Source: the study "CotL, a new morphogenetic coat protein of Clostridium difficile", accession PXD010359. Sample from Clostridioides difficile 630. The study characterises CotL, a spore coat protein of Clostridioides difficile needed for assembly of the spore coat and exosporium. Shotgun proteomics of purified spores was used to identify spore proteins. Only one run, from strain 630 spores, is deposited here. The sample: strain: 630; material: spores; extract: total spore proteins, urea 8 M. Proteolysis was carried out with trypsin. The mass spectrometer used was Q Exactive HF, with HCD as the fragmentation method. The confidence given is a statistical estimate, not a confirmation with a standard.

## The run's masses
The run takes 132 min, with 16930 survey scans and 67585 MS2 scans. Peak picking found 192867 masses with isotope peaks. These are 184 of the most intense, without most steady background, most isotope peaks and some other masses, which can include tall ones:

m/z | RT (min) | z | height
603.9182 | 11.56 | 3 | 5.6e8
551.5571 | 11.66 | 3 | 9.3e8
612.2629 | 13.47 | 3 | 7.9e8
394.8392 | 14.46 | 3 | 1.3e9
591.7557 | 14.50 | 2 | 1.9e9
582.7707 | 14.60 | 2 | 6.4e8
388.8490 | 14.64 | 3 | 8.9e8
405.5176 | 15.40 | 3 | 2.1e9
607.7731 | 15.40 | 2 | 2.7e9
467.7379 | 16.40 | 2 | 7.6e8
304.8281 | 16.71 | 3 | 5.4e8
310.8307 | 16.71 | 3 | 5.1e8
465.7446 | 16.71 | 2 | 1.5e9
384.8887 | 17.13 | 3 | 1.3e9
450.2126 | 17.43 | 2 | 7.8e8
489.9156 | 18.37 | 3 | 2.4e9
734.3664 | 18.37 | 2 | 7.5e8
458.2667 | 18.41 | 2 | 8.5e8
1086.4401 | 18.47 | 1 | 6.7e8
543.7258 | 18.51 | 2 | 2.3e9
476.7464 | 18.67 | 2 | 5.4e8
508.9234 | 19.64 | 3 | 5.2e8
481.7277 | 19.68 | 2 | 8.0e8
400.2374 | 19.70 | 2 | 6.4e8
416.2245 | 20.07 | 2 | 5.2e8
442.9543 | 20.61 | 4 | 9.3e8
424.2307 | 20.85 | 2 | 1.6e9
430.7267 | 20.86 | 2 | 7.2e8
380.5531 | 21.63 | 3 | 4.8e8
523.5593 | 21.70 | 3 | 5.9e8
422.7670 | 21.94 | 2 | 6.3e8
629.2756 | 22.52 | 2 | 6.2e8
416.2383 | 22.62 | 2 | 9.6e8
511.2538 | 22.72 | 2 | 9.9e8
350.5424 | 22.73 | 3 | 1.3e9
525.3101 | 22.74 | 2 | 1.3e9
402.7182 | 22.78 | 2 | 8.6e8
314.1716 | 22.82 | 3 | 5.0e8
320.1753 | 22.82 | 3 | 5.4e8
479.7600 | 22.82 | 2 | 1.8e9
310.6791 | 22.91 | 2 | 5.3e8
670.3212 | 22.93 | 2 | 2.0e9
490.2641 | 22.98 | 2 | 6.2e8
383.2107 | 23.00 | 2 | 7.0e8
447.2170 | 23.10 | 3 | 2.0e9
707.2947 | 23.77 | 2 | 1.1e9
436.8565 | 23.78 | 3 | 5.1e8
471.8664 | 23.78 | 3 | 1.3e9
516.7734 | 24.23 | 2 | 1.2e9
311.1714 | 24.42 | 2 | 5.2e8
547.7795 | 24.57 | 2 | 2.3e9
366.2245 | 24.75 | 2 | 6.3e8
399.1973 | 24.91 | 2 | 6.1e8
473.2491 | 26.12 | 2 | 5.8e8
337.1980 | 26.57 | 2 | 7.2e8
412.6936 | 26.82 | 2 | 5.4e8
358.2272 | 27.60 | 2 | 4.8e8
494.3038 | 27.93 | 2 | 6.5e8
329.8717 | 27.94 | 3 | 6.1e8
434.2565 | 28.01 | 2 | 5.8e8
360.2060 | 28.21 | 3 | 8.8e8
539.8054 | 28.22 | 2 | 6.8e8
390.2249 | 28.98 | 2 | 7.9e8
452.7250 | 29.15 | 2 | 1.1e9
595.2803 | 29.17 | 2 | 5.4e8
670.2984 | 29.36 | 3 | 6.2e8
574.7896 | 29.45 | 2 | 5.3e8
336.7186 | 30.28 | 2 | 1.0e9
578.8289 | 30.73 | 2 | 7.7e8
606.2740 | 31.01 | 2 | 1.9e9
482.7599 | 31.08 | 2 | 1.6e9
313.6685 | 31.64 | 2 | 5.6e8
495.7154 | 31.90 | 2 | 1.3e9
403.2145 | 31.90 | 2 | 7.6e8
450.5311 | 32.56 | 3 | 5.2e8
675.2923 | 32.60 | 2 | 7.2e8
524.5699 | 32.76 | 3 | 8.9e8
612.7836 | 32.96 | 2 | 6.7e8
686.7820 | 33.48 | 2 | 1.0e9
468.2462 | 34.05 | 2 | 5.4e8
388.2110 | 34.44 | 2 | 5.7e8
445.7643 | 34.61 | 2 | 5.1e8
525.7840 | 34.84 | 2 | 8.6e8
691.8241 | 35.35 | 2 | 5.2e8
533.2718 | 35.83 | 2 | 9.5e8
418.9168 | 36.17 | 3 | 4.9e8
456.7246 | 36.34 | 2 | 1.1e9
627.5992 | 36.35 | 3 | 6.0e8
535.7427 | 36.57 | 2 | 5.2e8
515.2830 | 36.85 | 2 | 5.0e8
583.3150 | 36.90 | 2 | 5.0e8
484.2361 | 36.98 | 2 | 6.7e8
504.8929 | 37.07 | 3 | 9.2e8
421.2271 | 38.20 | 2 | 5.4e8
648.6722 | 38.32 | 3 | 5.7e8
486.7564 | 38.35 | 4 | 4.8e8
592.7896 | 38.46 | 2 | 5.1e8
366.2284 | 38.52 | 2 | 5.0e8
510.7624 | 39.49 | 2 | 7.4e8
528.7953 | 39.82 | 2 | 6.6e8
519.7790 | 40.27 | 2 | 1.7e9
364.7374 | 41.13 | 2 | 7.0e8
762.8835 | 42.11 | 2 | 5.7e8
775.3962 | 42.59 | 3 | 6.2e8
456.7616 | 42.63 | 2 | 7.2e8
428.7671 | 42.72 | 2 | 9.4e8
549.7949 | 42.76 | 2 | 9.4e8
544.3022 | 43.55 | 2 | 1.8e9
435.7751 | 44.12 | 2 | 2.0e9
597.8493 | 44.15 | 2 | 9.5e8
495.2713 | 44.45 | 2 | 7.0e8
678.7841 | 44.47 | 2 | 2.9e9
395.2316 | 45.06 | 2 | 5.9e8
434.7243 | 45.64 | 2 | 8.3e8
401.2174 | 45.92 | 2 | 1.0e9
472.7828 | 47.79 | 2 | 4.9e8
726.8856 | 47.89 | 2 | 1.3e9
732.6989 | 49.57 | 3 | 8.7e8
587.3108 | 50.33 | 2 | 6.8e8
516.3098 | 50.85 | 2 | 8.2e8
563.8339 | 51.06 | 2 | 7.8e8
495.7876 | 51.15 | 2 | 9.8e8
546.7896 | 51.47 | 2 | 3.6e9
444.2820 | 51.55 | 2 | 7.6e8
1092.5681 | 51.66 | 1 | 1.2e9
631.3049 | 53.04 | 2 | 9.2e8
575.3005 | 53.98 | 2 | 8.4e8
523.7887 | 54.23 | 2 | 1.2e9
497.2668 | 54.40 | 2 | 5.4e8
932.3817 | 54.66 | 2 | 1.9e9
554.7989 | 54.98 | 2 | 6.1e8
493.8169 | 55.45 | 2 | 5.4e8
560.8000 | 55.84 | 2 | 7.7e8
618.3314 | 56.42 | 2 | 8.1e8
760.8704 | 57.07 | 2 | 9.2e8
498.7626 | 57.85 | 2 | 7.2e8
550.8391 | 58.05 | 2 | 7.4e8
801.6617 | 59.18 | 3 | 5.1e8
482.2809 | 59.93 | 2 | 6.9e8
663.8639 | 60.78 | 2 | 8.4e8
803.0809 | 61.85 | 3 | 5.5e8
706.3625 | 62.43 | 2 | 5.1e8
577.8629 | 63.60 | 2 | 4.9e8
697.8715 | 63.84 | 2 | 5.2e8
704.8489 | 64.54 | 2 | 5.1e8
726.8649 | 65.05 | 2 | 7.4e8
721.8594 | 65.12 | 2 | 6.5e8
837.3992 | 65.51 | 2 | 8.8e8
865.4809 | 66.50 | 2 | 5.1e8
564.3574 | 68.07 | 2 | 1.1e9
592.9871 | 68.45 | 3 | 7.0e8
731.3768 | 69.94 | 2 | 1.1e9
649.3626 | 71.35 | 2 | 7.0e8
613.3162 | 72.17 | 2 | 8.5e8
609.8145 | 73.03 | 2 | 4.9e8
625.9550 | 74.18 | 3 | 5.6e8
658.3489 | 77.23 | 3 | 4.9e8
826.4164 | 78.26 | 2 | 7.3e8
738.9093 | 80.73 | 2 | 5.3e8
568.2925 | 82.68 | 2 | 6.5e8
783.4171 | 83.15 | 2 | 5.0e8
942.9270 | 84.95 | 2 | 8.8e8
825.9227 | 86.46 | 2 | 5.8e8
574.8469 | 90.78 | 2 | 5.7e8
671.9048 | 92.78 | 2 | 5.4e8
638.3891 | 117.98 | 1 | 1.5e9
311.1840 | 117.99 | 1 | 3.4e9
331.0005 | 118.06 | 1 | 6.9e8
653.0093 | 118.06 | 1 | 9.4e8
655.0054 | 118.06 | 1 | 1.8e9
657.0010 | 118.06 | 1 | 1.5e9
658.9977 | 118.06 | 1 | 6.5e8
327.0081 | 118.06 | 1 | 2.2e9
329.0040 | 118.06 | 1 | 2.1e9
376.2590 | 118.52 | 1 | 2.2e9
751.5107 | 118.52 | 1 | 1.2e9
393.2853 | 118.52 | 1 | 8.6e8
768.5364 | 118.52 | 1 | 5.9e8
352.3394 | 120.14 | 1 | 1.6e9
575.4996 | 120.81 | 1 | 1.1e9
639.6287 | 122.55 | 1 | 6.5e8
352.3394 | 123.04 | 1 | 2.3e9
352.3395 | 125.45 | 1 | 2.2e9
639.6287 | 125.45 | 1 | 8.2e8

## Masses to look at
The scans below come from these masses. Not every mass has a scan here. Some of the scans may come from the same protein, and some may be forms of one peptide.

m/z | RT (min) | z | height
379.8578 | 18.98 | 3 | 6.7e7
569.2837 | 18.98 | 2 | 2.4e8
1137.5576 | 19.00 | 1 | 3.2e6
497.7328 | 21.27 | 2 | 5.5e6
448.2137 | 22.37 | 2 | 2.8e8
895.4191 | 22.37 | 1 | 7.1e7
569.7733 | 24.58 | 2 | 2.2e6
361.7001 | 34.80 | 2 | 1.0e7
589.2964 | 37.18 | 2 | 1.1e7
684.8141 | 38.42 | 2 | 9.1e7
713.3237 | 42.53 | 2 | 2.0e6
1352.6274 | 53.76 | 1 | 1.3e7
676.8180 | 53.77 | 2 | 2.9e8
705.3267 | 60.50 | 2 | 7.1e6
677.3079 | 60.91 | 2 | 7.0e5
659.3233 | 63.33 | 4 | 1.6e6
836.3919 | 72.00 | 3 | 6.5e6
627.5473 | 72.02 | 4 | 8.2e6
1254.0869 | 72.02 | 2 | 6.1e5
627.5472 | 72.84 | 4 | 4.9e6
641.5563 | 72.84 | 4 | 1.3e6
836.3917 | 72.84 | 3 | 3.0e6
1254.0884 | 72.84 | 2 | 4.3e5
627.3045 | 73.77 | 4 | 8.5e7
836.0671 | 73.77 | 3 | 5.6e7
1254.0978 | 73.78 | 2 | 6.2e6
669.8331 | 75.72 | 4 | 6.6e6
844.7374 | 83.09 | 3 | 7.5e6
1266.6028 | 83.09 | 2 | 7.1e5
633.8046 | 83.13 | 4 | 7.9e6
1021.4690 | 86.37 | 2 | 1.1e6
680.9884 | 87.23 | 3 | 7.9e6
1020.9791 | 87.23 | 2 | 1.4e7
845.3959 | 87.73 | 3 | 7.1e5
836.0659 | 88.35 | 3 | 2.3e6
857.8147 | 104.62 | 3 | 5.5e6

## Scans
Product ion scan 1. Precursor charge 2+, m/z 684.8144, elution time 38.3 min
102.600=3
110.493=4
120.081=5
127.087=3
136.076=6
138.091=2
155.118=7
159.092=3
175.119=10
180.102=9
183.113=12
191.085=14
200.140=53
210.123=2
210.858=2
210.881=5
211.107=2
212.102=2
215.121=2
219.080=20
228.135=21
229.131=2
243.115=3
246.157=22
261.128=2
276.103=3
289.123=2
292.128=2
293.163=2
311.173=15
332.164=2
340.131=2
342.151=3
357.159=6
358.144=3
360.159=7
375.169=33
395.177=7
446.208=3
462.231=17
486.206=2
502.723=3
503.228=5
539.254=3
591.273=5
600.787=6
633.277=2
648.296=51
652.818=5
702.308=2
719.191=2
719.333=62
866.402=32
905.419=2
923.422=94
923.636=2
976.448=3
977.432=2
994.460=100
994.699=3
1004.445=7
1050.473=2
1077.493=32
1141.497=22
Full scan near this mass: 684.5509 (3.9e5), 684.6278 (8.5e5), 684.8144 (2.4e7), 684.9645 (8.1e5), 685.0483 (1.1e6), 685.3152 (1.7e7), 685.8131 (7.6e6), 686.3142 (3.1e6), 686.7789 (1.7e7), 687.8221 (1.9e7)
Fragment ions: 175.119: y1 | 246.157: y2 | 462.231: y4 | 591.273: y5 | 648.296: y6 | 719.333: y7 | 866.402: y8 | 923.422: y9 | 994.460: y10 | 1141.497: y11 | 228.135: b2 | 375.169: b3 | 446.208: b4 | 503.228: b5 | 229.131: y2-NH3 | 702.308: y7-NH3 | 905.419: y9-H2O | 976.448: y10-H2O | 977.432: y10-NH3 | 1077.493: y11-CH4SO | 210.123: b2-H2O | 211.107: b2-NH3 | 311.173: b3-CH4SO | 357.159: b3-H2O | 358.144: b3-NH3 | 486.206: b5-NH3 | 633.277: b6-NH3 | 200.140: a2 | 652.818: precursor-CH4SO^2 | 191.085: internal M[Oxidation]A-CO | 219.080: internal M[Oxidation]A | 261.128: internal LM[Oxidation] | 276.103: internal M[Oxidation]AG | 332.164: internal LM[Oxidation]A | 120.081: immonium F
Peptide: NLM[Oxidation]AGFAGESEAR [99%]

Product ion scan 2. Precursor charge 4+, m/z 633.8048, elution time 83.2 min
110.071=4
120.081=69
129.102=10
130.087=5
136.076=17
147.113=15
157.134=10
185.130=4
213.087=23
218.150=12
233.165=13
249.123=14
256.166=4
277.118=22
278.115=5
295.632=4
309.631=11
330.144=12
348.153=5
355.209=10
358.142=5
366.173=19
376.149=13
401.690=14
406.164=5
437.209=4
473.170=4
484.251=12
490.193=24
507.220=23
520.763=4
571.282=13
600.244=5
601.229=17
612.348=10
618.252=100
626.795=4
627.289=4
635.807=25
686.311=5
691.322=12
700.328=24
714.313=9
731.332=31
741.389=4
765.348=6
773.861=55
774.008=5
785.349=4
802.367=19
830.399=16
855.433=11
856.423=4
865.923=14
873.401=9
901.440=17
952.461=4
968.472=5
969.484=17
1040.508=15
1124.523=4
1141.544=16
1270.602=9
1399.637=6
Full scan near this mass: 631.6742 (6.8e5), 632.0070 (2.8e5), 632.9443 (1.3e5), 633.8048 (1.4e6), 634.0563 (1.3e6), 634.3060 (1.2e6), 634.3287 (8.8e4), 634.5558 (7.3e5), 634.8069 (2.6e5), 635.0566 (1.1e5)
Fragment ions: 147.113: y1 | 218.150: y2 | 355.209: y3 | 484.251: y4 | 612.348: y5 | 741.389: y6 | 855.433: y7 | 969.484: y8 | 1040.508: y9 | 520.763: y9^2 | 1141.544: y10 | 571.282: y10^2 | 1270.602: y11 | 635.807: y11^2 | 1399.637: y12 | 700.328: y12^2 | 773.861: y13^2 | 830.399: y14^2 | 865.923: y15^2 | 901.440: y16^2 | 213.087: b2 | 376.149: b3 | 490.193: b4 | 618.252: b5 | 731.332: b6 | 802.367: b7 | 873.401: b8 | 129.102: y1-H2O | 130.087: y1-NH3 | 952.461: y8-NH3 | 1124.523: y10-NH3 | 626.795: y11-H2O^2 | 627.289: y11-NH3^2 | 691.322: y12-H2O^2 | 765.348: y13-NH3^2 | 358.142: b3-H2O | 473.170: b4-NH3 | 600.244: b5-H2O | 601.229: b5-NH3 | 714.313: b6-NH3 | 785.349: b7-NH3 | 968.472: b9-H2O | 348.153: a3 | 157.134: internal IA-CO | 185.130: internal IA | 249.123: internal FE-CO | 256.166: internal IAA | 277.118: internal FE | 278.115: internal YN | 110.071: immonium H | 120.081: immonium F | 136.076: immonium Y
Peptide: [Delta:H(2)C(2)]-EGYNQIAAIFEETANNEKEHAK [85%]

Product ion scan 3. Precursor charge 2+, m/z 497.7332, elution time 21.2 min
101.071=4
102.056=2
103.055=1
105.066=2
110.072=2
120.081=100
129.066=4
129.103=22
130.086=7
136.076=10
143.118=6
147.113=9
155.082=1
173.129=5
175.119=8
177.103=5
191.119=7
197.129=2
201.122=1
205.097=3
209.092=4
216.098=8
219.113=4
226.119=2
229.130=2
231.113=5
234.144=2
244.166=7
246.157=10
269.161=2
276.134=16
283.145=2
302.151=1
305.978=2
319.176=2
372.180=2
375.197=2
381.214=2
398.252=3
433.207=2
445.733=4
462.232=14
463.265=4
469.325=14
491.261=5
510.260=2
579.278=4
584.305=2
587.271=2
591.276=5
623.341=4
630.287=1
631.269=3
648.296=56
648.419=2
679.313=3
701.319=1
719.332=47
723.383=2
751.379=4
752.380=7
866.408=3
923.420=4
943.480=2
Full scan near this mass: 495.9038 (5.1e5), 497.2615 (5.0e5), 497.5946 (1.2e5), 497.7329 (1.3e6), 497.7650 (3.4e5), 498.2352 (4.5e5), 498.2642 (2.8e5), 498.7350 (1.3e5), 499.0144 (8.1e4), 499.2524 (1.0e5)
Relative to scan 1, the neutral mass is about 374.16 Da lighter. Shared peaks include that scan's y1, y2, y4, y5, y6, y7, y8 and y9. Moved by the same mass: that scan's b5 to 129.066 (b2 here).
Fragment ions: 175.119: y1 | 246.157: y2 | 375.197: y3 | 462.232: y4 | 591.276: y5 | 648.296: y6 | 719.332: y7 | 866.408: y8 | 923.420: y9 | 129.066: b2 | 276.134: b3 | 229.130: y2-NH3 | 630.287: y6-H2O | 631.269: y6-NH3 | 701.319: y7-H2O | 101.071: a2 | 177.103: internal GF-CO | 191.119: internal FA-CO | 205.097: internal GF | 219.113: internal FA | 102.056: immonium E | 120.081: immonium F
Peptide: AGFAGESEAR [99%]

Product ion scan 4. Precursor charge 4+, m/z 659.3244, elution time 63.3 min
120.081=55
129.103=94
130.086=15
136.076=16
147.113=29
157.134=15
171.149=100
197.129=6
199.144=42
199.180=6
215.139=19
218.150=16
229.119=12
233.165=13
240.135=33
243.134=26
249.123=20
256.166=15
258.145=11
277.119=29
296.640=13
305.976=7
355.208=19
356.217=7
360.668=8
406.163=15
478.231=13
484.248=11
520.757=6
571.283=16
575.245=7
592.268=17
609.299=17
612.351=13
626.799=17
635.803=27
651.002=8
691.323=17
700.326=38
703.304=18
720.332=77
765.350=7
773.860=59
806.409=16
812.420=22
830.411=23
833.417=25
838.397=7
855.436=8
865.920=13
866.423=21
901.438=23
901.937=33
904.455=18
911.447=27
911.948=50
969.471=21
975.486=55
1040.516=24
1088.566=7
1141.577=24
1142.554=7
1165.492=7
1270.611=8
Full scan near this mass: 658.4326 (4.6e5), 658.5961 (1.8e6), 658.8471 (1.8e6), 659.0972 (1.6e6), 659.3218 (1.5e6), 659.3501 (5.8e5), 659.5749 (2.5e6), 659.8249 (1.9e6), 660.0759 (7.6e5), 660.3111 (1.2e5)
Relative to scan 2, the neutral mass is about 102.08 Da heavier. Recurring here: scan 2's y10^2, y11, y11^2, y12^2, y13^2, y14^2, y15^2 and y16^2. Moved by the same mass: that scan's b3 to 478.231 (b4 here), b4 to 592.268 (b5 here), b5 to 720.332 (b6 here), b6 to 833.417 (b7 here), b7 to 904.455 (b8 here).
Fragment ions: 147.113: y1 | 218.150: y2 | 355.208: y3 | 484.248: y4 | 612.351: y5 | 855.436: y7 | 969.471: y8 | 1040.516: y9 | 520.757: y9^2 | 1141.577: y10 | 571.283: y10^2 | 1270.611: y11 | 635.803: y11^2 | 700.326: y12^2 | 773.860: y13^2 | 830.411: y14^2 | 865.920: y15^2 | 901.438: y16^2 | 258.145: b2 | 478.231: b4 | 592.268: b5 | 296.640: b5^2 | 720.332: b6 | 360.668: b6^2 | 833.417: b7 | 904.455: b8 | 975.486: b9 | 1088.566: b10 | 129.103: y1-H2O | 130.086: y1-NH3 | 838.397: y7-NH3 | 626.799: y11-H2O^2 | 691.323: y12-H2O^2 | 765.350: y13-NH3^2 | 240.135: b2-H2O | 575.245: b5-NH3 | 703.304: b6-NH3 | 249.123: internal FE-CO | 256.166: internal IAA | 277.119: internal FE | 406.163: internal FEE | 120.081: immonium F | 136.076: immonium Y | 866.423: y15^2 iso1 | 901.937: y16^2 iso1
Peptide: KEGYNQIAAIFEETANNEKEHAK [99%]

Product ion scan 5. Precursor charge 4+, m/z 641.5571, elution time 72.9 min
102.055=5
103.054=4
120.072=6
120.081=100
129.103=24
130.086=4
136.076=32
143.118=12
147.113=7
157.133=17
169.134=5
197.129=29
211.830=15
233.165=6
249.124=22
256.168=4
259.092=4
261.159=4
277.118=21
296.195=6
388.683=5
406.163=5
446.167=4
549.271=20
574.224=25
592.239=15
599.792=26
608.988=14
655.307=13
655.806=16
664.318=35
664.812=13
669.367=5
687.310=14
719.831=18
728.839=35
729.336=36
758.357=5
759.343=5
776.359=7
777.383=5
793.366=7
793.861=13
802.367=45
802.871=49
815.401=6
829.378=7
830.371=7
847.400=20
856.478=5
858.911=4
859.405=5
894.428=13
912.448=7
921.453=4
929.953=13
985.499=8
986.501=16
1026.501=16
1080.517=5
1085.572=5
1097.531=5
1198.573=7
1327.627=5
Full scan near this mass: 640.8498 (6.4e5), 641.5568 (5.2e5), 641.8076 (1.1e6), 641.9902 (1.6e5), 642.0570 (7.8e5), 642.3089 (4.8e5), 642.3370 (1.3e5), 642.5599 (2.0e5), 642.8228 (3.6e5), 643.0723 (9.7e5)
Fragment ions: 147.113: y1 | 669.367: y5 | 912.448: y7 | 1026.501: y8 | 1097.531: y9 | 549.271: y9^2 | 1198.573: y10 | 599.792: y10^2 | 1327.627: y11 | 664.318: y11^2 | 728.839: y12^2 | 802.367: y13^2 | 858.911: y14^2 | 894.428: y15^2 | 929.953: y16^2 | 986.501: y17^2 | 592.239: b5 | 776.359: b7 | 847.400: b8 | 129.103: y1-H2O | 130.086: y1-NH3 | 1080.517: y9-NH3 | 655.307: y11-H2O^2 | 655.806: y11-NH3^2 | 719.831: y12-H2O^2 | 793.366: y13-H2O^2 | 793.861: y13-NH3^2 | 921.453: y16-NH3^2 | 446.167: b4-H2O | 574.224: b5-H2O | 687.310: b6-H2O | 758.357: b7-H2O | 759.343: b7-NH3 | 829.378: b8-H2O | 830.371: b8-NH3 | 102.055: a1 | 233.165: internal IF-CO | 249.124: internal FE-CO | 256.168: internal IAA | 259.092: internal EE | 261.159: internal IF | 277.118: internal FE | 406.163: internal FEE | 120.081: immonium F | 136.076: immonium Y | 729.336: y12^2 iso1 | 802.871: y13^2 iso1 | 859.405: y14^2 iso1
Peptide: EGYNQIAAIFEETANNEKEH[Carbamidomethyl]AK [45%] or EGYNQIAAIFEETANNEK[Carbamidomethyl]EHAK [25%] or EGYNQIAAIFEETANNEKE[Carbamidomethyl]HAK [5%]

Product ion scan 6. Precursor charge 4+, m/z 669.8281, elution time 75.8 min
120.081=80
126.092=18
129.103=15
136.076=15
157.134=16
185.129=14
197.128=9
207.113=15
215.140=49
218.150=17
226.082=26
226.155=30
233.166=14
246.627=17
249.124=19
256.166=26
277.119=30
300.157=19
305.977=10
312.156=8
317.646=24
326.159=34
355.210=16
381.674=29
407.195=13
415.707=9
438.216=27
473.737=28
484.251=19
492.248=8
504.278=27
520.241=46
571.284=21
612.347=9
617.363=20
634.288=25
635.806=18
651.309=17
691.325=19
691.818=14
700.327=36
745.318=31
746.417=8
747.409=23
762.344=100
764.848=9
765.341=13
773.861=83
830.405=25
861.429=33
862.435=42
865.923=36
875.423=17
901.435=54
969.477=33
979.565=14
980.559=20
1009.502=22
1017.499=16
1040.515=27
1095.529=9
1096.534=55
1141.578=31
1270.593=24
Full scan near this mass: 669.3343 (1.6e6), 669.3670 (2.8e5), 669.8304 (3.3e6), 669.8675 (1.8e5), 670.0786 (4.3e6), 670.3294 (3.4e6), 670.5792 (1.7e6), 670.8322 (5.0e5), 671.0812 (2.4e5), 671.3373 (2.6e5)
Against scan 4, this peptide measures about 42.01 Da heavier. Shared peaks include that scan's y10^2, y11, y11^2, y12^2, y13^2, y14^2, y15^2 and y16^2. Moved by the same mass, divided by the ion's charge: scan 4's b2 to 300.157, b4 to 520.241, b5 to 634.288, b5^2 to 317.646, b6 to 762.344.
Fragment ions: 218.150: y2 | 355.210: y3 | 484.251: y4 | 612.347: y5 | 969.477: y8 | 1040.515: y9 | 571.284: y10^2 | 1270.593: y11 | 635.806: y11^2 | 700.327: y12^2 | 773.861: y13^2 | 830.405: y14^2 | 865.923: y15^2 | 901.435: y16^2 | 300.157: b2 | 520.241: b4 | 634.288: b5 | 317.646: b5^2 | 762.344: b6 | 381.674: b6^2 | 875.423: b7 | 438.216: b7^2 | 473.737: b8^2 | 1017.499: b9 | 129.103: y1-H2O | 691.325: y12-H2O^2 | 691.818: y12-NH3^2 | 764.848: y13-H2O^2 | 765.341: y13-NH3^2 | 745.318: b6-NH3 | 492.248: a4 | 157.134: internal IA-CO | 185.129: internal IA | 249.124: internal FE-CO | 256.166: internal IAA | 277.119: internal FE | 120.081: immonium F | 136.076: immonium Y
Peptide: [Acetyl]-KEGYNQIAAIFEETANNEKEHAK [65%] or K[Acetyl]EGYNQIAAIFEETANNEKEHAK [5%]

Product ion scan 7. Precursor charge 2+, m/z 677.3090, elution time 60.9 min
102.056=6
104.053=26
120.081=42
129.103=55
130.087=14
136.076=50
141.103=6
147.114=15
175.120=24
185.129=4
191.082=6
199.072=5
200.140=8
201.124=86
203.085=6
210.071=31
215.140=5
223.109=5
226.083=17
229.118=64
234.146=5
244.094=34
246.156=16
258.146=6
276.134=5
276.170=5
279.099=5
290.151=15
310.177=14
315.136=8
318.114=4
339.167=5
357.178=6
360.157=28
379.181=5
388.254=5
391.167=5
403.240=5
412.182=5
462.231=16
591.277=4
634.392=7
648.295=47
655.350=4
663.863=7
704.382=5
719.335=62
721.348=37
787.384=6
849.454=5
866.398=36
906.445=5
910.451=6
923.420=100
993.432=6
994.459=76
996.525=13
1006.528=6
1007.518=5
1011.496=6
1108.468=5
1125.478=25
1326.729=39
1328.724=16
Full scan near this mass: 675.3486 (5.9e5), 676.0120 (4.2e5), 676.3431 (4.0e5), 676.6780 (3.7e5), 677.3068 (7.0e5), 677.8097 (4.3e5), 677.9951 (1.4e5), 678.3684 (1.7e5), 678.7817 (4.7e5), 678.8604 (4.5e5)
Against scan 1, this peptide measures about 15.01 Da lighter. Recurring here: scan 1's y2, y4, y5, y6, y7, y8, y9 and y10. Moved by the same mass: scan 1's b3 to 360.157.
Fragment ions: 175.120: y1 | 246.156: y2 | 462.231: y4 | 591.277: y5 | 648.295: y6 | 719.335: y7 | 866.398: y8 | 923.420: y9 | 994.459: y10 | 1125.478: y11 | 229.118: b2 | 360.157: b3 | 1108.468: b11 | 201.124: a2 | 203.085: internal MA | 276.134: internal AGF | 102.056: immonium E | 104.053: immonium M | 120.081: immonium F
Peptide: N[Deamidated]LMAGFAGESEAR [98%]

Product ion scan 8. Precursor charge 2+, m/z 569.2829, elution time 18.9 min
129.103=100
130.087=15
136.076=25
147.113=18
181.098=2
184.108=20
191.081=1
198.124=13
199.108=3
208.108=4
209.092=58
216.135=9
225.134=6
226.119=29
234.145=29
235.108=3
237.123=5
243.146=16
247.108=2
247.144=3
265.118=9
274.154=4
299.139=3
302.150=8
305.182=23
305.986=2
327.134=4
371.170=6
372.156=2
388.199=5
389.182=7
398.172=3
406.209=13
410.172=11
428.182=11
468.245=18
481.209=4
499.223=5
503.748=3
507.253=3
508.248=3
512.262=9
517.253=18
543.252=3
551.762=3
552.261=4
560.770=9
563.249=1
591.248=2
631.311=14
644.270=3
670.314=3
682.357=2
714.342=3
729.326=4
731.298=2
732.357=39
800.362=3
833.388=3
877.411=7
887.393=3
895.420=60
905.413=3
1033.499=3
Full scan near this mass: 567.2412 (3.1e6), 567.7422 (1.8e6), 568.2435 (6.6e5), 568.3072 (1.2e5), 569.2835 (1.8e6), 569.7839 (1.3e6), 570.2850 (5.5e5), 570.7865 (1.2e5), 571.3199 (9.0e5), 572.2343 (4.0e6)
Fragment ions: 147.113: y1 | 234.145: y2 | 305.182: y3 | 468.245: y4 | 631.311: y5 | 732.357: y6 | 895.420: y7 | 512.262: y8^2 | 243.146: b2 | 406.209: b3 | 507.253: b4 | 670.314: b5 | 833.388: b6 | 129.103: y1-H2O | 130.087: y1-NH3 | 216.135: y2-H2O | 714.342: y6-H2O | 877.411: y7-H2O | 503.748: y8-NH3^2 | 225.134: b2-H2O | 226.119: b2-NH3 | 388.199: b3-H2O | 389.182: b3-NH3 | 887.393: b7-NH3 | 560.770: precursor-NH3^2 | 235.108: internal YA | 237.123: internal YT-CO | 247.108: internal YT-H2O | 265.118: internal YT | 299.139: internal YY-CO | 327.134: internal YY | 398.172: internal YYA | 410.172: internal YTY-H2O | 428.182: internal YTY | 499.223: internal TYYA | 591.248: internal YTYY | 136.076: immonium Y
Peptide: NKYTYYASK [99%]

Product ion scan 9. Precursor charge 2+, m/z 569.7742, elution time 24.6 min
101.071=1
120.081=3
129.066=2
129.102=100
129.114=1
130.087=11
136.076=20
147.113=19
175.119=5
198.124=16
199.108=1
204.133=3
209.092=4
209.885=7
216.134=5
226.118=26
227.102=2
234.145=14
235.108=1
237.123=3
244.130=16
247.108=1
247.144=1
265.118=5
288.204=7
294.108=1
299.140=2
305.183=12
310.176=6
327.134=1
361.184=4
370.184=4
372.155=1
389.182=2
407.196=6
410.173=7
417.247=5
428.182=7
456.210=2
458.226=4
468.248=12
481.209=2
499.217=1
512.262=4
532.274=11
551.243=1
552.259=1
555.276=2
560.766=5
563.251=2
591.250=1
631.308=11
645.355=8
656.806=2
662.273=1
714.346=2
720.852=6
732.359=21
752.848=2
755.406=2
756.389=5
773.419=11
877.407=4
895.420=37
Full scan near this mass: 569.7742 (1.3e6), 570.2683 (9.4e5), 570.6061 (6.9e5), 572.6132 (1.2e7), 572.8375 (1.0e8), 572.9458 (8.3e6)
Relative to scan 8, the neutral mass is about 0.98 Da heavier. Recurring here: that scan's y1, y2, y3, y4, y5, y6, y7 and y8^2. Shifted by that mass: scan 8's b2 to 244.130, b3 to 407.196.
Fragment ions: 147.113: y1 | 234.145: y2 | 305.183: y3 | 468.248: y4 | 631.308: y5 | 732.359: y6 | 895.420: y7 | 512.262: y8^2 | 244.130: b2 | 407.196: b3 | 129.102: y1-H2O | 130.087: y1-NH3 | 714.346: y6-H2O | 877.407: y7-H2O | 226.118: b2-H2O | 227.102: b2-NH3 | 389.182: b3-H2O | 216.134: a2 | 560.766: precursor-H2O^2 | 235.108: internal YA | 237.123: internal YT-CO | 247.108: internal YT-H2O | 265.118: internal YT | 299.140: internal YY-CO | 327.134: internal YY | 410.173: internal YTY-H2O | 428.182: internal YTY | 499.217: internal TYYA | 591.250: internal YTYY | 136.076: immonium Y
Peptide: N[Deamidated]KYTYYASK [99%]

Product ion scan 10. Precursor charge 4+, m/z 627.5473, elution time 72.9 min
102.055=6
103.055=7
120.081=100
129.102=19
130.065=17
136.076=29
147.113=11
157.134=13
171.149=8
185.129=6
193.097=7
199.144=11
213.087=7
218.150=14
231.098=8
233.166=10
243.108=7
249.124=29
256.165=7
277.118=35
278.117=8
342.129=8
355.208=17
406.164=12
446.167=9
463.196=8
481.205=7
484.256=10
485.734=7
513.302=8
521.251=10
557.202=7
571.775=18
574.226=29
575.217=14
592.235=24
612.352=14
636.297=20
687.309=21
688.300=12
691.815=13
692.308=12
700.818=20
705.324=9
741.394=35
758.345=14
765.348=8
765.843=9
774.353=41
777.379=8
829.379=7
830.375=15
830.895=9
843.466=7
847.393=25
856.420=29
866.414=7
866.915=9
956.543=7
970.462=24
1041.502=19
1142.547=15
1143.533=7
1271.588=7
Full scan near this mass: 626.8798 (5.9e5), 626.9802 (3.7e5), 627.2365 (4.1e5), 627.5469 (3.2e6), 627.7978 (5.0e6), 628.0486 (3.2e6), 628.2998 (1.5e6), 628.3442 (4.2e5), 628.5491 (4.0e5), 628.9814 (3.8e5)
Relative to scan 2, the neutral mass is about 25.03 Da lighter. Shared peaks include that scan's y1, y2, y3, y4, y5 and y6.
Fragment ions: 147.113: y1 | 218.150: y2 | 355.208: y3 | 484.256: y4 | 612.352: y5 | 741.394: y6 | 856.420: y7 | 970.462: y8 | 485.734: y8^2 | 1041.502: y9 | 521.251: y9^2 | 1142.547: y10 | 571.775: y10^2 | 1271.588: y11 | 636.297: y11^2 | 700.818: y12^2 | 774.353: y13^2 | 830.895: y14^2 | 866.414: y15^2 | 592.235: b5 | 705.324: b6 | 847.393: b8 | 129.102: y1-H2O | 691.815: y12-H2O^2 | 692.308: y12-NH3^2 | 765.348: y13-H2O^2 | 765.843: y13-NH3^2 | 446.167: b4-H2O | 574.226: b5-H2O | 575.217: b5-NH3 | 687.309: b6-H2O | 688.300: b6-NH3 | 758.345: b7-H2O | 829.379: b8-H2O | 830.375: b8-NH3 | 102.055: a1 | 157.134: internal IA-CO | 185.129: internal IA | 213.087: internal ET-H2O | 231.098: internal ET | 243.108: internal NQ | 249.124: internal FE-CO | 256.165: internal IAA | 277.118: internal FE | 406.164: internal FEE | 463.196: internal GYNQ | 120.081: immonium F | 136.076: immonium Y | 866.915: y15^2 iso1
Peptide: EGYNQIAAIFEETANN[Deamidated]EKEHAK [90%] or EGYNQIAAIFEETAN[Deamidated]NEKEHAK [5%]

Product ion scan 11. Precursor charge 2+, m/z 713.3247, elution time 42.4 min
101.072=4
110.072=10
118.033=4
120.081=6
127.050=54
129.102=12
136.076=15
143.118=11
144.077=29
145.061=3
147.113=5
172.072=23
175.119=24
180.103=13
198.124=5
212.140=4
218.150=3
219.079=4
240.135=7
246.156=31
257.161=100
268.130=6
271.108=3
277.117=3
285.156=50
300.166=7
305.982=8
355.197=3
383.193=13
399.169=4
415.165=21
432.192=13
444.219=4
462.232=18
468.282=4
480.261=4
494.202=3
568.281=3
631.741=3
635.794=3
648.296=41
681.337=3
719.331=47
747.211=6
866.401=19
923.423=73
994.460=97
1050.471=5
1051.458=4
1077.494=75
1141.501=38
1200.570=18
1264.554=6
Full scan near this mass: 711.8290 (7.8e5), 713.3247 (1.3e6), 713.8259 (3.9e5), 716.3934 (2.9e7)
Compared with scan 1, this peptide measures about 57.02 Da heavier. Shared peaks include scan 1's y2, y4, y6, y7, y8, y9, y10 and y11. Moved by the same mass: scan 1's b2 to 285.156, b3 to 432.192.
Fragment ions: 175.119: y1 | 246.156: y2 | 462.232: y4 | 648.296: y6 | 719.331: y7 | 866.401: y8 | 923.423: y9 | 994.460: y10 | 1141.501: y11 | 172.072: b1 | 285.156: b2 | 432.192: b3 | 1051.458: b10 | 444.219: y4-H2O | 1077.494: y11-CH4SO | 268.130: b2-NH3 | 415.165: b3-NH3 | 144.077: a1 | 257.161: a2 | 219.079: internal M[Oxidation]A | 120.081: immonium F
Peptide: [Carbamidomethyl]-NLM[Oxidation]AGFAGESEAR [70%]

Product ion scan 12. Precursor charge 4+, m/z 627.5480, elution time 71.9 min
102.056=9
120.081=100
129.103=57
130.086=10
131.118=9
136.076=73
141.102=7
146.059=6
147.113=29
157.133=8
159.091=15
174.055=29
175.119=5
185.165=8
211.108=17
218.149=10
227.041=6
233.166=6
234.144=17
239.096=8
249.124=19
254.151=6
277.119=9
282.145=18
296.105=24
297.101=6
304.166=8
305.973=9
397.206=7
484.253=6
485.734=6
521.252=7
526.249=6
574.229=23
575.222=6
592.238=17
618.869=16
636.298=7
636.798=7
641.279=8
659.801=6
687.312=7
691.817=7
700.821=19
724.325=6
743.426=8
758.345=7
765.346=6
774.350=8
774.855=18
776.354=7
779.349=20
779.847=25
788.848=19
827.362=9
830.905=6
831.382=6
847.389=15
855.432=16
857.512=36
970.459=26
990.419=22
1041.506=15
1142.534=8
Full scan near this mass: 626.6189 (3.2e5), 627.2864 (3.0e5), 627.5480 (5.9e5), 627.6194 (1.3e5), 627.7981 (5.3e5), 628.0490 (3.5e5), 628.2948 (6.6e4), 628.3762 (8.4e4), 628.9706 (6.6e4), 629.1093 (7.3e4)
The same precursor as scan 10. A modification may sit on another residue here, which would move the fragments between the two sites. Shared peaks include scan 10's y8^2, y9, y9^2, y10, y11^2, y12^2, y13^2 and y14^2.
Fragment ions: 147.113: y1 | 218.149: y2 | 484.253: y4 | 855.432: y7 | 970.459: y8 | 485.734: y8^2 | 1041.506: y9 | 521.252: y9^2 | 1142.534: y10 | 636.298: y11^2 | 700.821: y12^2 | 774.350: y13^2 | 830.905: y14^2 | 592.238: b5 | 776.354: b7 | 847.389: b8 | 129.103: y1-H2O | 130.086: y1-NH3 | 691.817: y12-H2O^2 | 765.346: y13-H2O^2 | 574.229: b5-H2O | 687.312: b6-H2O | 758.345: b7-H2O | 102.056: a1 | 249.124: internal FE-CO | 277.119: internal FE | 120.081: immonium F | 136.076: immonium Y | 636.798: y11^2 iso1
Peptide: EGYNQIAAIFEETAN[Deamidated]NEKEHAK [95%]

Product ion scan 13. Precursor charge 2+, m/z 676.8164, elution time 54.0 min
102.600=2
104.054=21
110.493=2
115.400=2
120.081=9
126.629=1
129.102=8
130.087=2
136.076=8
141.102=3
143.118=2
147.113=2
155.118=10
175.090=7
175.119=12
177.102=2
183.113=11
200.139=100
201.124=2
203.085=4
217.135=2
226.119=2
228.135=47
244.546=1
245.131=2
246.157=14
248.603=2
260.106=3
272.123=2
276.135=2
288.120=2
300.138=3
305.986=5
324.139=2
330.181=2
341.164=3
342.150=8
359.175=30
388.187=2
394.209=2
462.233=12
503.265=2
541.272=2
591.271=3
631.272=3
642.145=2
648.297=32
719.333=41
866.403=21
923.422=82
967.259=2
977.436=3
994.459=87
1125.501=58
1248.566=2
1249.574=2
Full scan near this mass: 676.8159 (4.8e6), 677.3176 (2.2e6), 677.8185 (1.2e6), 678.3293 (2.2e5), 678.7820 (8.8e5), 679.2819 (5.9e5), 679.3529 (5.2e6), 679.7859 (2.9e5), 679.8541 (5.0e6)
Relative to scan 7, the neutral mass is about 0.99 Da lighter. Shared peaks include that scan's y4, y5, y6, y7, y8, y9, y10 and y11. Moved by the same mass: scan 7's b2 to 228.135, b3 to 359.175.
Fragment ions: 175.119: y1 | 246.157: y2 | 462.233: y4 | 591.271: y5 | 648.297: y6 | 719.333: y7 | 866.403: y8 | 923.422: y9 | 994.459: y10 | 1125.501: y11 | 228.135: b2 | 359.175: b3 | 631.272: y6-NH3 | 977.436: y10-NH3 | 341.164: b3-H2O | 342.150: b3-NH3 | 200.139: a2 | 175.090: internal MA-CO | 203.085: internal MA | 217.135: internal LM-CO | 245.131: internal LM | 260.106: internal MAG | 276.135: internal AGF | 288.120: internal SEA | 104.054: immonium M | 120.081: immonium F
Peptide: NLMAGFAGESEAR [99%]

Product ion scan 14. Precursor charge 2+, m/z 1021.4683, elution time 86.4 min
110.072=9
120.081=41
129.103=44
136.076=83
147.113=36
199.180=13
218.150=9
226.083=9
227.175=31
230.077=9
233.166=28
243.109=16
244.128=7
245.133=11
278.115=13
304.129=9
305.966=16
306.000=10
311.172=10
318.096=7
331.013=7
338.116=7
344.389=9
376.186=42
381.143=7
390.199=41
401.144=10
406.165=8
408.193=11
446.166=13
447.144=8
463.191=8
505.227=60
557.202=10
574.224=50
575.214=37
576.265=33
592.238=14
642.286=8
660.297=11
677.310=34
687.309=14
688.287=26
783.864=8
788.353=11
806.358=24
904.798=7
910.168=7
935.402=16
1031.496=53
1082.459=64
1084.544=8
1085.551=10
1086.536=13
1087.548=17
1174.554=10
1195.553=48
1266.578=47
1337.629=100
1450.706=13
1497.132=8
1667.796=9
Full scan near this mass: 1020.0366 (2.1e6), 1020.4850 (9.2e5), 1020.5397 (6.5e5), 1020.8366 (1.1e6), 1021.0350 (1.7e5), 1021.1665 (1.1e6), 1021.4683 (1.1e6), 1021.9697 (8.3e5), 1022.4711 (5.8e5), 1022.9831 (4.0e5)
Against scan 10, the neutral mass is about 465.24 Da lighter. Recurring here: that scan's b5 and y1. Moved by the same mass: that scan's y8 to 505.227 (y4 here), y9 to 576.265 (y5 here), y10 to 677.310 (y6 here), y11 to 806.358 (y7 here).
Fragment ions: 147.113: y1 | 390.199: y3 | 505.227: y4 | 576.265: y5 | 677.310: y6 | 806.358: y7 | 935.402: y8 | 1082.459: y9 | 1195.553: y10 | 1266.578: y11 | 1337.629: y12 | 1450.706: y13 | 592.238: b5 | 129.103: y1-H2O | 660.297: y6-NH3 | 788.353: y7-H2O | 446.166: b4-H2O | 447.144: b4-NH3 | 574.224: b5-H2O | 575.214: b5-NH3 | 687.309: b6-H2O | 688.287: b6-NH3 | 230.077: internal N[Deamidated]N | 243.109: internal NQ | 278.115: internal YN | 406.165: internal FEE | 120.081: immonium F | 136.076: immonium Y
Peptide: EGYNQIAAIFEETAN[Deamidated]NEK [98%]

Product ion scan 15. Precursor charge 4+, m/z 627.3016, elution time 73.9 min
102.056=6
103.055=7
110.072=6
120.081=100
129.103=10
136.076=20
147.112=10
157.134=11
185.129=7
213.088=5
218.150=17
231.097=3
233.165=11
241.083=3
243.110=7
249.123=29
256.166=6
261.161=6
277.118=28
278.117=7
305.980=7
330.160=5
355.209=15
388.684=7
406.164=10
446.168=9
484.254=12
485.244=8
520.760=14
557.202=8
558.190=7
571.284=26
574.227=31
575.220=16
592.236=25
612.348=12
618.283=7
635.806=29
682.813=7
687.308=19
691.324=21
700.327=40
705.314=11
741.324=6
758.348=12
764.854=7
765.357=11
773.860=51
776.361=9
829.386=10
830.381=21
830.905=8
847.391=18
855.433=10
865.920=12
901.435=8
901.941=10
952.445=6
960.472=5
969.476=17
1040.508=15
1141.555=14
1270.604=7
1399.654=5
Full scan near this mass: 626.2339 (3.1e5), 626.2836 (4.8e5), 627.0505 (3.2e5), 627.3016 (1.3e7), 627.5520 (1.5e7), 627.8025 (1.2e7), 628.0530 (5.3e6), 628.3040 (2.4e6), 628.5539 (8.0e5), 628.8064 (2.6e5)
Relative to scan 10, the neutral mass is about 0.98 Da lighter. Shared peaks include scan 10's b5, b6, b8, y1, y2, y3, y4 and y5. Moved by the same mass, divided by the ion's charge: scan 10's y7 to 855.433, y8 to 969.476, y8^2 to 485.244, y9 to 1040.508, y9^2 to 520.760.
Fragment ions: 147.112: y1 | 218.150: y2 | 355.209: y3 | 484.254: y4 | 612.348: y5 | 855.433: y7 | 969.476: y8 | 485.244: y8^2 | 1040.508: y9 | 520.760: y9^2 | 1141.555: y10 | 571.284: y10^2 | 1270.604: y11 | 635.806: y11^2 | 1399.654: y12 | 700.327: y12^2 | 773.860: y13^2 | 865.920: y15^2 | 901.435: y16^2 | 592.236: b5 | 705.314: b6 | 776.361: b7 | 847.391: b8 | 960.472: b9 | 129.103: y1-H2O | 952.445: y8-NH3 | 691.324: y12-H2O^2 | 764.854: y13-H2O^2 | 765.357: y13-NH3^2 | 446.168: b4-H2O | 574.227: b5-H2O | 687.308: b6-H2O | 758.348: b7-H2O | 829.386: b8-H2O | 102.056: a1 | 157.134: internal IA-CO | 185.129: internal IA | 213.088: internal ET-H2O | 231.097: internal ET | 233.165: internal IF-CO | 243.110: internal NQ | 249.123: internal FE-CO | 256.166: internal IAA | 261.161: internal IF | 277.118: internal FE | 406.164: internal FEE | 110.072: immonium H | 120.081: immonium F | 136.076: immonium Y | 901.941: y16^2 iso1
Peptide: EGYNQIAAIFEETANNEKEHAK [99%]

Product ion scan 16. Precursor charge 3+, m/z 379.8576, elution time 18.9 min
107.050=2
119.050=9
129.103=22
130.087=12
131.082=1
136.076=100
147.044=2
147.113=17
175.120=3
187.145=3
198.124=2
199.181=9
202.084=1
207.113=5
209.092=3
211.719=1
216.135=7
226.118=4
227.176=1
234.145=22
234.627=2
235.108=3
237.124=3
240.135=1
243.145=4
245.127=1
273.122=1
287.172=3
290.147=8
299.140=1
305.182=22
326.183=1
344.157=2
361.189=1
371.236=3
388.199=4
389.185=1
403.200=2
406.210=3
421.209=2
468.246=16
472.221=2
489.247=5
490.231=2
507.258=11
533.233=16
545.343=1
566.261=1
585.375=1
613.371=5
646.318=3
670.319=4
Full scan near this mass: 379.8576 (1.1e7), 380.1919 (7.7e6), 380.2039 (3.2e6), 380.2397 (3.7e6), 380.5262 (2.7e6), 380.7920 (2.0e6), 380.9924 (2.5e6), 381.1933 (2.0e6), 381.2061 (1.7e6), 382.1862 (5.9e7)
Same neutral mass as scan 8, in a different charge state and at about the same time. Recurring here: scan 8's b2, b3, b4, b5, y1, y2, y3 and y4.
Fragment ions: 147.113: y1 | 234.145: y2 | 305.182: y3 | 468.246: y4 | 234.627: y4^2 | 243.145: b2 | 406.210: b3 | 507.258: b4 | 670.319: b5 | 129.103: y1-H2O | 130.087: y1-NH3 | 216.135: y2-H2O | 287.172: y3-H2O | 226.118: b2-NH3 | 388.199: b3-H2O | 389.185: b3-NH3 | 489.247: b4-H2O | 490.231: b4-NH3 | 245.127: b4-H2O^2 | 207.113: internal YA-CO | 235.108: internal YA | 136.076: immonium Y
Peptide: NKYTYYASK [99%]

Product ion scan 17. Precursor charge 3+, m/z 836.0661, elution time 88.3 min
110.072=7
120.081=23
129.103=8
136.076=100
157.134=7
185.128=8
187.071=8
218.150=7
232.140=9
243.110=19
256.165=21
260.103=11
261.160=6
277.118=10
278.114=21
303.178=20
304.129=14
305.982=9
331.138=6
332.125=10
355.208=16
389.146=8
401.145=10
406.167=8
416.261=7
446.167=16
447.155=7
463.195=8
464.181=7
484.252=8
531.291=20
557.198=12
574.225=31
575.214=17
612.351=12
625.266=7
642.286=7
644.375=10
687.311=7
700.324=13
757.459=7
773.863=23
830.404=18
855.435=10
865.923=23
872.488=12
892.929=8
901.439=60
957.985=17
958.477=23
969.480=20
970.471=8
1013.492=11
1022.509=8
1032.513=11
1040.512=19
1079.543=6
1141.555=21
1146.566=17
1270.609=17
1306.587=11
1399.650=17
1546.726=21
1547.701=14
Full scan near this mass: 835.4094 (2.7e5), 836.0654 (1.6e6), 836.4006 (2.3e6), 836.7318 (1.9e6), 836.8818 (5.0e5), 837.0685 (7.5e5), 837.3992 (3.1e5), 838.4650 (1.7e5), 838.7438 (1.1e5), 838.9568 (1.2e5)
The same neutral mass as scan 15, in a different charge state, but 14 min later. Recurring here: scan 15's y9, y10, y11, y12, y12^2, y13^2, y15^2 and y16^2.
Fragment ions: 218.150: y2 | 355.208: y3 | 484.252: y4 | 612.351: y5 | 855.435: y7 | 969.480: y8 | 1040.512: y9 | 1141.555: y10 | 1270.609: y11 | 1399.650: y12 | 700.324: y12^2 | 1546.726: y13 | 773.863: y13^2 | 830.404: y14^2 | 865.923: y15^2 | 901.439: y16^2 | 957.985: y17^2 | 187.071: b2 | 464.181: b4 | 129.103: y1-H2O | 1022.509: y9-H2O | 892.929: y16-NH3^2 | 1013.492: y18-NH3^2 | 332.125: b3-H2O | 446.167: b4-H2O | 447.155: b4-NH3 | 574.225: b5-H2O | 575.214: b5-NH3 | 687.311: b6-H2O | 157.134: internal IA-CO | 185.128: internal IA | 243.110: internal NQ | 256.165: internal IAA | 261.160: internal IF | 277.118: internal FE | 278.114: internal YN | 463.195: internal GYNQ | 110.072: immonium H | 120.081: immonium F | 136.076: immonium Y
Peptide: EGYNQIAAIFEETANNEKEHAK [99%]

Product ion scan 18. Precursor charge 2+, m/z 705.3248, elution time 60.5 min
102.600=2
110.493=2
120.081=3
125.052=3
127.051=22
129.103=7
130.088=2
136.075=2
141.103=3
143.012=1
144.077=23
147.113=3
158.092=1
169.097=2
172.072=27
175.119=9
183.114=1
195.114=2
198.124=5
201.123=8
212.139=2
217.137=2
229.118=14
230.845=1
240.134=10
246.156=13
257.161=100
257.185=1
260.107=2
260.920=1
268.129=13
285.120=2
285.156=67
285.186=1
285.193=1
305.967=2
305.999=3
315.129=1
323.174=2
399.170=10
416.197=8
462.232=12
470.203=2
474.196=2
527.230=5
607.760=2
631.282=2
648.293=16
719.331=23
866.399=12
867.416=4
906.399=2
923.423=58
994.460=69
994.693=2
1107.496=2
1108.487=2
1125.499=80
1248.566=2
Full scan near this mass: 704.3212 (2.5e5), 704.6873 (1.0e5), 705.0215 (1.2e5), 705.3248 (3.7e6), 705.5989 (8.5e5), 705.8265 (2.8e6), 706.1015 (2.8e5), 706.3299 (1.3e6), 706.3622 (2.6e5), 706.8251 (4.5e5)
Fragment ions: nothing assigned
Peptide: no confident match

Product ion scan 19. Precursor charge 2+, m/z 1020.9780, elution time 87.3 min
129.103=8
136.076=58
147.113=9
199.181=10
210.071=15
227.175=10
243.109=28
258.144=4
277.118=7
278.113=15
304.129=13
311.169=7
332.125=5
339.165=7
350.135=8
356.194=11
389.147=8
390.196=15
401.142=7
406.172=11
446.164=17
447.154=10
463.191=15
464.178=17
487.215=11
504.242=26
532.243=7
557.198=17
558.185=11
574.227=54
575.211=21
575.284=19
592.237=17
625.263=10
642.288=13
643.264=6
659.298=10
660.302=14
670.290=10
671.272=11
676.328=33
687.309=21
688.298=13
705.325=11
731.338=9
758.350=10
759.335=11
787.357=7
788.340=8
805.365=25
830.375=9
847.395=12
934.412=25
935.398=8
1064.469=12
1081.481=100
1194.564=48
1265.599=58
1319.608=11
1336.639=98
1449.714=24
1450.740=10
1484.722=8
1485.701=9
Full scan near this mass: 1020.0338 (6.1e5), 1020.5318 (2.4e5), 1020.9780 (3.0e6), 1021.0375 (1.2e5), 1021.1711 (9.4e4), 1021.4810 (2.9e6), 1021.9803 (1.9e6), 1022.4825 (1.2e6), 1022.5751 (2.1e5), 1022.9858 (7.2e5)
Compared with scan 14, this peptide measures about 0.98 Da lighter. Recurring here: that scan's b5, y1 and y3. Shifted by that mass: that scan's y4 to 504.242, y5 to 575.284, y6 to 676.328, y7 to 805.365, y8 to 934.412.
Fragment ions: 147.113: y1 | 390.196: y3 | 504.242: y4 | 575.284: y5 | 676.328: y6 | 805.365: y7 | 934.412: y8 | 1081.481: y9 | 1194.564: y10 | 1265.599: y11 | 1336.639: y12 | 1449.714: y13 | 350.135: b3 | 464.178: b4 | 592.237: b5 | 705.325: b6 | 847.395: b8 | 129.103: y1-H2O | 258.144: y2-H2O | 487.215: y4-NH3 | 659.298: y6-NH3 | 787.357: y7-H2O | 788.340: y7-NH3 | 532.243: y9-H2O^2 | 1319.608: y12-NH3 | 332.125: b3-H2O | 446.164: b4-H2O | 447.154: b4-NH3 | 574.227: b5-H2O | 575.211: b5-NH3 | 687.309: b6-H2O | 688.298: b6-NH3 | 758.350: b7-H2O | 759.335: b7-NH3 | 830.375: b8-NH3 | 243.109: internal NQ | 277.118: internal FE | 278.113: internal YN | 356.194: internal NQI | 406.172: internal YNQ | 463.191: internal GYNQ | 136.076: immonium Y
Peptide: EGYNQIAAIFEETANNEK [99%]

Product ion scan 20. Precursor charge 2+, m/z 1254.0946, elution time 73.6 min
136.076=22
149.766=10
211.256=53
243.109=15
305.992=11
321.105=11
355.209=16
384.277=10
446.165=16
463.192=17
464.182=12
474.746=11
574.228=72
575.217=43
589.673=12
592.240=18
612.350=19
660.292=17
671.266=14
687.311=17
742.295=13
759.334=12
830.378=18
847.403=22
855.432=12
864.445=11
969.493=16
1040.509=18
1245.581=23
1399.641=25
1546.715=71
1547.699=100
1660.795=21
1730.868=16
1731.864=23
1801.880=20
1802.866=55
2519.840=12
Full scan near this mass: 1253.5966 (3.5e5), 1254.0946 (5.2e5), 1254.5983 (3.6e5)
Fragment ions: 355.209: y3 | 612.350: y5 | 855.432: y7 | 969.493: y8 | 1040.509: y9 | 1399.641: y12 | 1546.715: y13 | 1730.868: y15 | 1801.880: y16 | 464.182: b4 | 592.240: b5 | 847.403: b8 | 446.165: b4-H2O | 574.228: b5-H2O | 575.217: b5-NH3 | 687.311: b6-H2O | 759.334: b7-NH3 | 830.378: b8-NH3 | 243.109: internal NQ | 136.076: immonium Y | 1731.864: y15 iso1
Peptide: EGYNQIAAIFEETANNEKEHAK isolated at M+1 [99%]

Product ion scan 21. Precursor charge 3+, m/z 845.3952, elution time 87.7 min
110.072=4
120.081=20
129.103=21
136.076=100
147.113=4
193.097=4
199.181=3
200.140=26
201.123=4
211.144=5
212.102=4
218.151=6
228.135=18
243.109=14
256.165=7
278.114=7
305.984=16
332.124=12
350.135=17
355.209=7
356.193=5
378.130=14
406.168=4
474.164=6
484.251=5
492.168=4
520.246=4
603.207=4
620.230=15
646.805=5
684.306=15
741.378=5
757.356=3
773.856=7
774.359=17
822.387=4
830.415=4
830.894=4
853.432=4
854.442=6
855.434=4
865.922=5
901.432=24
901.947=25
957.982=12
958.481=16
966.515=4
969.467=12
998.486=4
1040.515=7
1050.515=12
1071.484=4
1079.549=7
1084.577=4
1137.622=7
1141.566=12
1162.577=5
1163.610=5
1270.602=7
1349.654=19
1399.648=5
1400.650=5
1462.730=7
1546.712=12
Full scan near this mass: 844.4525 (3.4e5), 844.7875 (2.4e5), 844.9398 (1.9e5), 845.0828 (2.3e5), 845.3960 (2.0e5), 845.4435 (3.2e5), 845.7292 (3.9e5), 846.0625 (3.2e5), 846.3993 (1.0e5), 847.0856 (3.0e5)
Compared with scan 15, this peptide measures about 27.99 Da heavier. Shared peaks include that scan's y8, y9, y10, y11, y12, y13^2, y15^2 and y16^2. Moved by the same mass: scan 15's b5 to 620.230.
Fragment ions: 147.113: y1 | 218.151: y2 | 355.209: y3 | 484.251: y4 | 855.434: y7 | 969.467: y8 | 1040.515: y9 | 1141.566: y10 | 1270.602: y11 | 1399.648: y12 | 1546.712: y13 | 773.856: y13^2 | 865.922: y15^2 | 901.432: y16^2 | 957.982: y17^2 | 378.130: b3 | 492.168: b4 | 620.230: b5 | 129.103: y1-H2O | 200.140: y2-H2O | 201.123: y2-NH3 | 474.164: b4-H2O | 603.207: b5-NH3 | 350.135: a3 | 243.109: internal NQ | 256.165: internal IAA | 278.114: internal YN | 356.193: internal NQI | 110.072: immonium H | 120.081: immonium F | 136.076: immonium Y | 958.481: y17^2 iso1 | 1400.650: y12 iso1
Peptide: [Formyl]-EGYNQIAAIFEETANNEKEHAK [75%]

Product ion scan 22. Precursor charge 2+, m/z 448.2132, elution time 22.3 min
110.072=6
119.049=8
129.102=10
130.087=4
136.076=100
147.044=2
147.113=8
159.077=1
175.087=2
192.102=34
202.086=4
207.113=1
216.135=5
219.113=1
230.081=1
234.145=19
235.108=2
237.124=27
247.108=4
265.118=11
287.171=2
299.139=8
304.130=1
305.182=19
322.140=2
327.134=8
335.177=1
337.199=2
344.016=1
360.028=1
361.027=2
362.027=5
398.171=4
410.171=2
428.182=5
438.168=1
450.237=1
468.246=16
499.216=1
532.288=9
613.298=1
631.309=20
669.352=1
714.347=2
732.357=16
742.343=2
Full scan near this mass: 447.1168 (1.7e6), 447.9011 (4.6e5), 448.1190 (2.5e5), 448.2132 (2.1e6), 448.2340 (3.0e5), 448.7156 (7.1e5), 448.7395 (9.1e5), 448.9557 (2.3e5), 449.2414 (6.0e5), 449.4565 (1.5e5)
Against scan 16, the neutral mass is about 242.14 Da lighter. Recurring here: that scan's y1, y2, y3 and y4. Moved by the same mass: scan 16's b4 to 265.118 (b2 here), b5 to 428.182 (b3 here).
Fragment ions: 147.113: y1 | 234.145: y2 | 305.182: y3 | 468.246: y4 | 631.309: y5 | 732.357: y6 | 265.118: b2 | 428.182: b3 | 129.102: y1-H2O | 130.087: y1-NH3 | 216.135: y2-H2O | 287.171: y3-H2O | 450.237: y4-H2O | 613.298: y5-H2O | 714.347: y6-H2O | 247.108: b2-H2O | 410.171: b3-H2O | 237.124: a2 | 159.077: internal AS | 207.113: internal YA-CO | 235.108: internal YA | 299.139: internal YY-CO | 304.130: internal YAS-H2O | 322.140: internal YAS | 327.134: internal YY | 398.171: internal YYA | 499.216: internal TYYA | 136.076: immonium Y
Peptide: YTYYASK [99%]

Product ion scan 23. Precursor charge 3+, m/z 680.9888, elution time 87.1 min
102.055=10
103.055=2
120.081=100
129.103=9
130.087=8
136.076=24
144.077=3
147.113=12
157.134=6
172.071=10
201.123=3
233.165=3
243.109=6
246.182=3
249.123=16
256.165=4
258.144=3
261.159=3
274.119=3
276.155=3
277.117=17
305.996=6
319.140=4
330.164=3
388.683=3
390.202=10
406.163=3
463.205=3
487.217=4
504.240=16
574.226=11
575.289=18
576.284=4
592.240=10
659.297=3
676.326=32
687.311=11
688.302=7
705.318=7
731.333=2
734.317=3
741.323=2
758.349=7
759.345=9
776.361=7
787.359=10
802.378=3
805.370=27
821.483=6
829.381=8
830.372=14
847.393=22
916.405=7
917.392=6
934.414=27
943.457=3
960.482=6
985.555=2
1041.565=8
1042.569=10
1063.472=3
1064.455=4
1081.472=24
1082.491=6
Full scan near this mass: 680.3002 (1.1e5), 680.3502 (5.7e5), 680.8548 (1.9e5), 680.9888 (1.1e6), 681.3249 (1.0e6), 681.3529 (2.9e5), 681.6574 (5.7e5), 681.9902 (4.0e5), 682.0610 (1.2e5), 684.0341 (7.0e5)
The same neutral mass as scan 19, at another charge and at about the same time. Shared peaks include that scan's y1, y3, y4, y5, y6, y7, y8 and y9.
Fragment ions: 147.113: y1 | 276.155: y2 | 390.202: y3 | 504.240: y4 | 575.289: y5 | 676.326: y6 | 805.370: y7 | 934.414: y8 | 1081.472: y9 | 592.240: b5 | 705.318: b6 | 776.361: b7 | 847.393: b8 | 960.482: b9 | 129.103: y1-H2O | 130.087: y1-NH3 | 258.144: y2-H2O | 487.217: y4-NH3 | 659.297: y6-NH3 | 787.359: y7-H2O | 916.405: y8-H2O | 917.392: y8-NH3 | 1063.472: y9-H2O | 1064.455: y9-NH3 | 574.226: b5-H2O | 687.311: b6-H2O | 688.302: b6-NH3 | 758.349: b7-H2O | 759.345: b7-NH3 | 829.381: b8-H2O | 830.372: b8-NH3 | 943.457: b9-NH3 | 102.055: a1 | 233.165: internal IF-CO | 243.109: internal NQ | 249.123: internal FE-CO | 256.165: internal IAA | 261.159: internal IF | 277.117: internal FE | 406.163: internal FEE | 120.081: immonium F | 136.076: immonium Y
Peptide: EGYNQIAAIFEETANNEK [99%]

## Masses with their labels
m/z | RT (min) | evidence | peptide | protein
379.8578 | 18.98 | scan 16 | NKYTYYASK | rbr
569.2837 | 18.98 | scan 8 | NKYTYYASK | rbr
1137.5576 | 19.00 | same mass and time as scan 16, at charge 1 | NKYTYYASK | rbr
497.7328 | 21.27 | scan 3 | AGFAGESEAR | rbr
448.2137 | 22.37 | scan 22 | YTYYASK | rbr
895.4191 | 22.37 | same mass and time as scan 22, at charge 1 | YTYYASK | rbr
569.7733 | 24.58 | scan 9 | N[Deamidated]KYTYYASK | rbr
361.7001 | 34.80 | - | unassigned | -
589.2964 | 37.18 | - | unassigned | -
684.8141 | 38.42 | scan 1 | NLM[Oxidation]AGFAGESEAR | rbr
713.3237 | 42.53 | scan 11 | [Carbamidomethyl]-NLM[Oxidation]AGFAGESEAR (uncertain) | rbr, if the peptide is right
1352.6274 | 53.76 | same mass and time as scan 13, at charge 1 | NLMAGFAGESEAR | rbr
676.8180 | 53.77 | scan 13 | NLMAGFAGESEAR | rbr
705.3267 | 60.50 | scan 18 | unassigned | -
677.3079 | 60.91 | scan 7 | N[Deamidated]LMAGFAGESEAR | rbr
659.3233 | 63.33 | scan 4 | KEGYNQIAAIFEETANNEKEHAK | rbr
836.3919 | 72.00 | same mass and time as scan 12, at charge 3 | EGYNQIAAIFEETAN[Deamidated]NEKEHAK | rbr
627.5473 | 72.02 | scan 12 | EGYNQIAAIFEETAN[Deamidated]NEKEHAK | rbr
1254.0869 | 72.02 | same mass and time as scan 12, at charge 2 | EGYNQIAAIFEETAN[Deamidated]NEKEHAK | rbr
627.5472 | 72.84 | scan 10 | EGYNQIAAIFEETANN[Deamidated]EKEHAK (site uncertain) | rbr
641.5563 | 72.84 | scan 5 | EGYNQIAAIFEETANNEKEH[Carbamidomethyl]AK (only a guess) | rbr, if the peptide is right
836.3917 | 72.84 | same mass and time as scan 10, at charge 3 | EGYNQIAAIFEETANN[Deamidated]EKEHAK (site uncertain) | rbr
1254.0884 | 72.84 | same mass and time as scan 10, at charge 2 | EGYNQIAAIFEETANN[Deamidated]EKEHAK (site uncertain) | rbr
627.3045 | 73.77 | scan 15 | EGYNQIAAIFEETANNEKEHAK | rbr
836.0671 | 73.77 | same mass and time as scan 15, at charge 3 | EGYNQIAAIFEETANNEKEHAK | rbr
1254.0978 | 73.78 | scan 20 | EGYNQIAAIFEETANNEKEHAK isolated at M+1 | rbr
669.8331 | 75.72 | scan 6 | [Acetyl]-KEGYNQIAAIFEETANNEKEHAK (uncertain) | rbr, if the peptide is right
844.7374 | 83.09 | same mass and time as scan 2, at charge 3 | [Delta:H(2)C(2)]-EGYNQIAAIFEETANNEKEHAK | rbr
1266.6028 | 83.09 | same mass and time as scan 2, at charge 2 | [Delta:H(2)C(2)]-EGYNQIAAIFEETANNEKEHAK | rbr
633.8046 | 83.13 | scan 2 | [Delta:H(2)C(2)]-EGYNQIAAIFEETANNEKEHAK | rbr
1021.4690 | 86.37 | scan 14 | EGYNQIAAIFEETAN[Deamidated]NEK | rbr
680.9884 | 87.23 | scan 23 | EGYNQIAAIFEETANNEK | rbr
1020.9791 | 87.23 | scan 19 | EGYNQIAAIFEETANNEK | rbr
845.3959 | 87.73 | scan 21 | [Formyl]-EGYNQIAAIFEETANNEKEHAK (uncertain) | rbr, if the peptide is right
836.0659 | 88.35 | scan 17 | EGYNQIAAIFEETANNEKEHAK | rbr
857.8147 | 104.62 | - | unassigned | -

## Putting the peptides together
- Scans 1, 2, 3, 4, 7, 8, 9, 10, 12, 13, 14, 15, 16, 17, 19, 20, 22 and 23: 7 peptides of Rubrerythrin (rbr, Q18A24). These scans cover residues 11-32 and 35-57 of its 178 residues. Scans 5, 6, 11 and 21 may belong here too.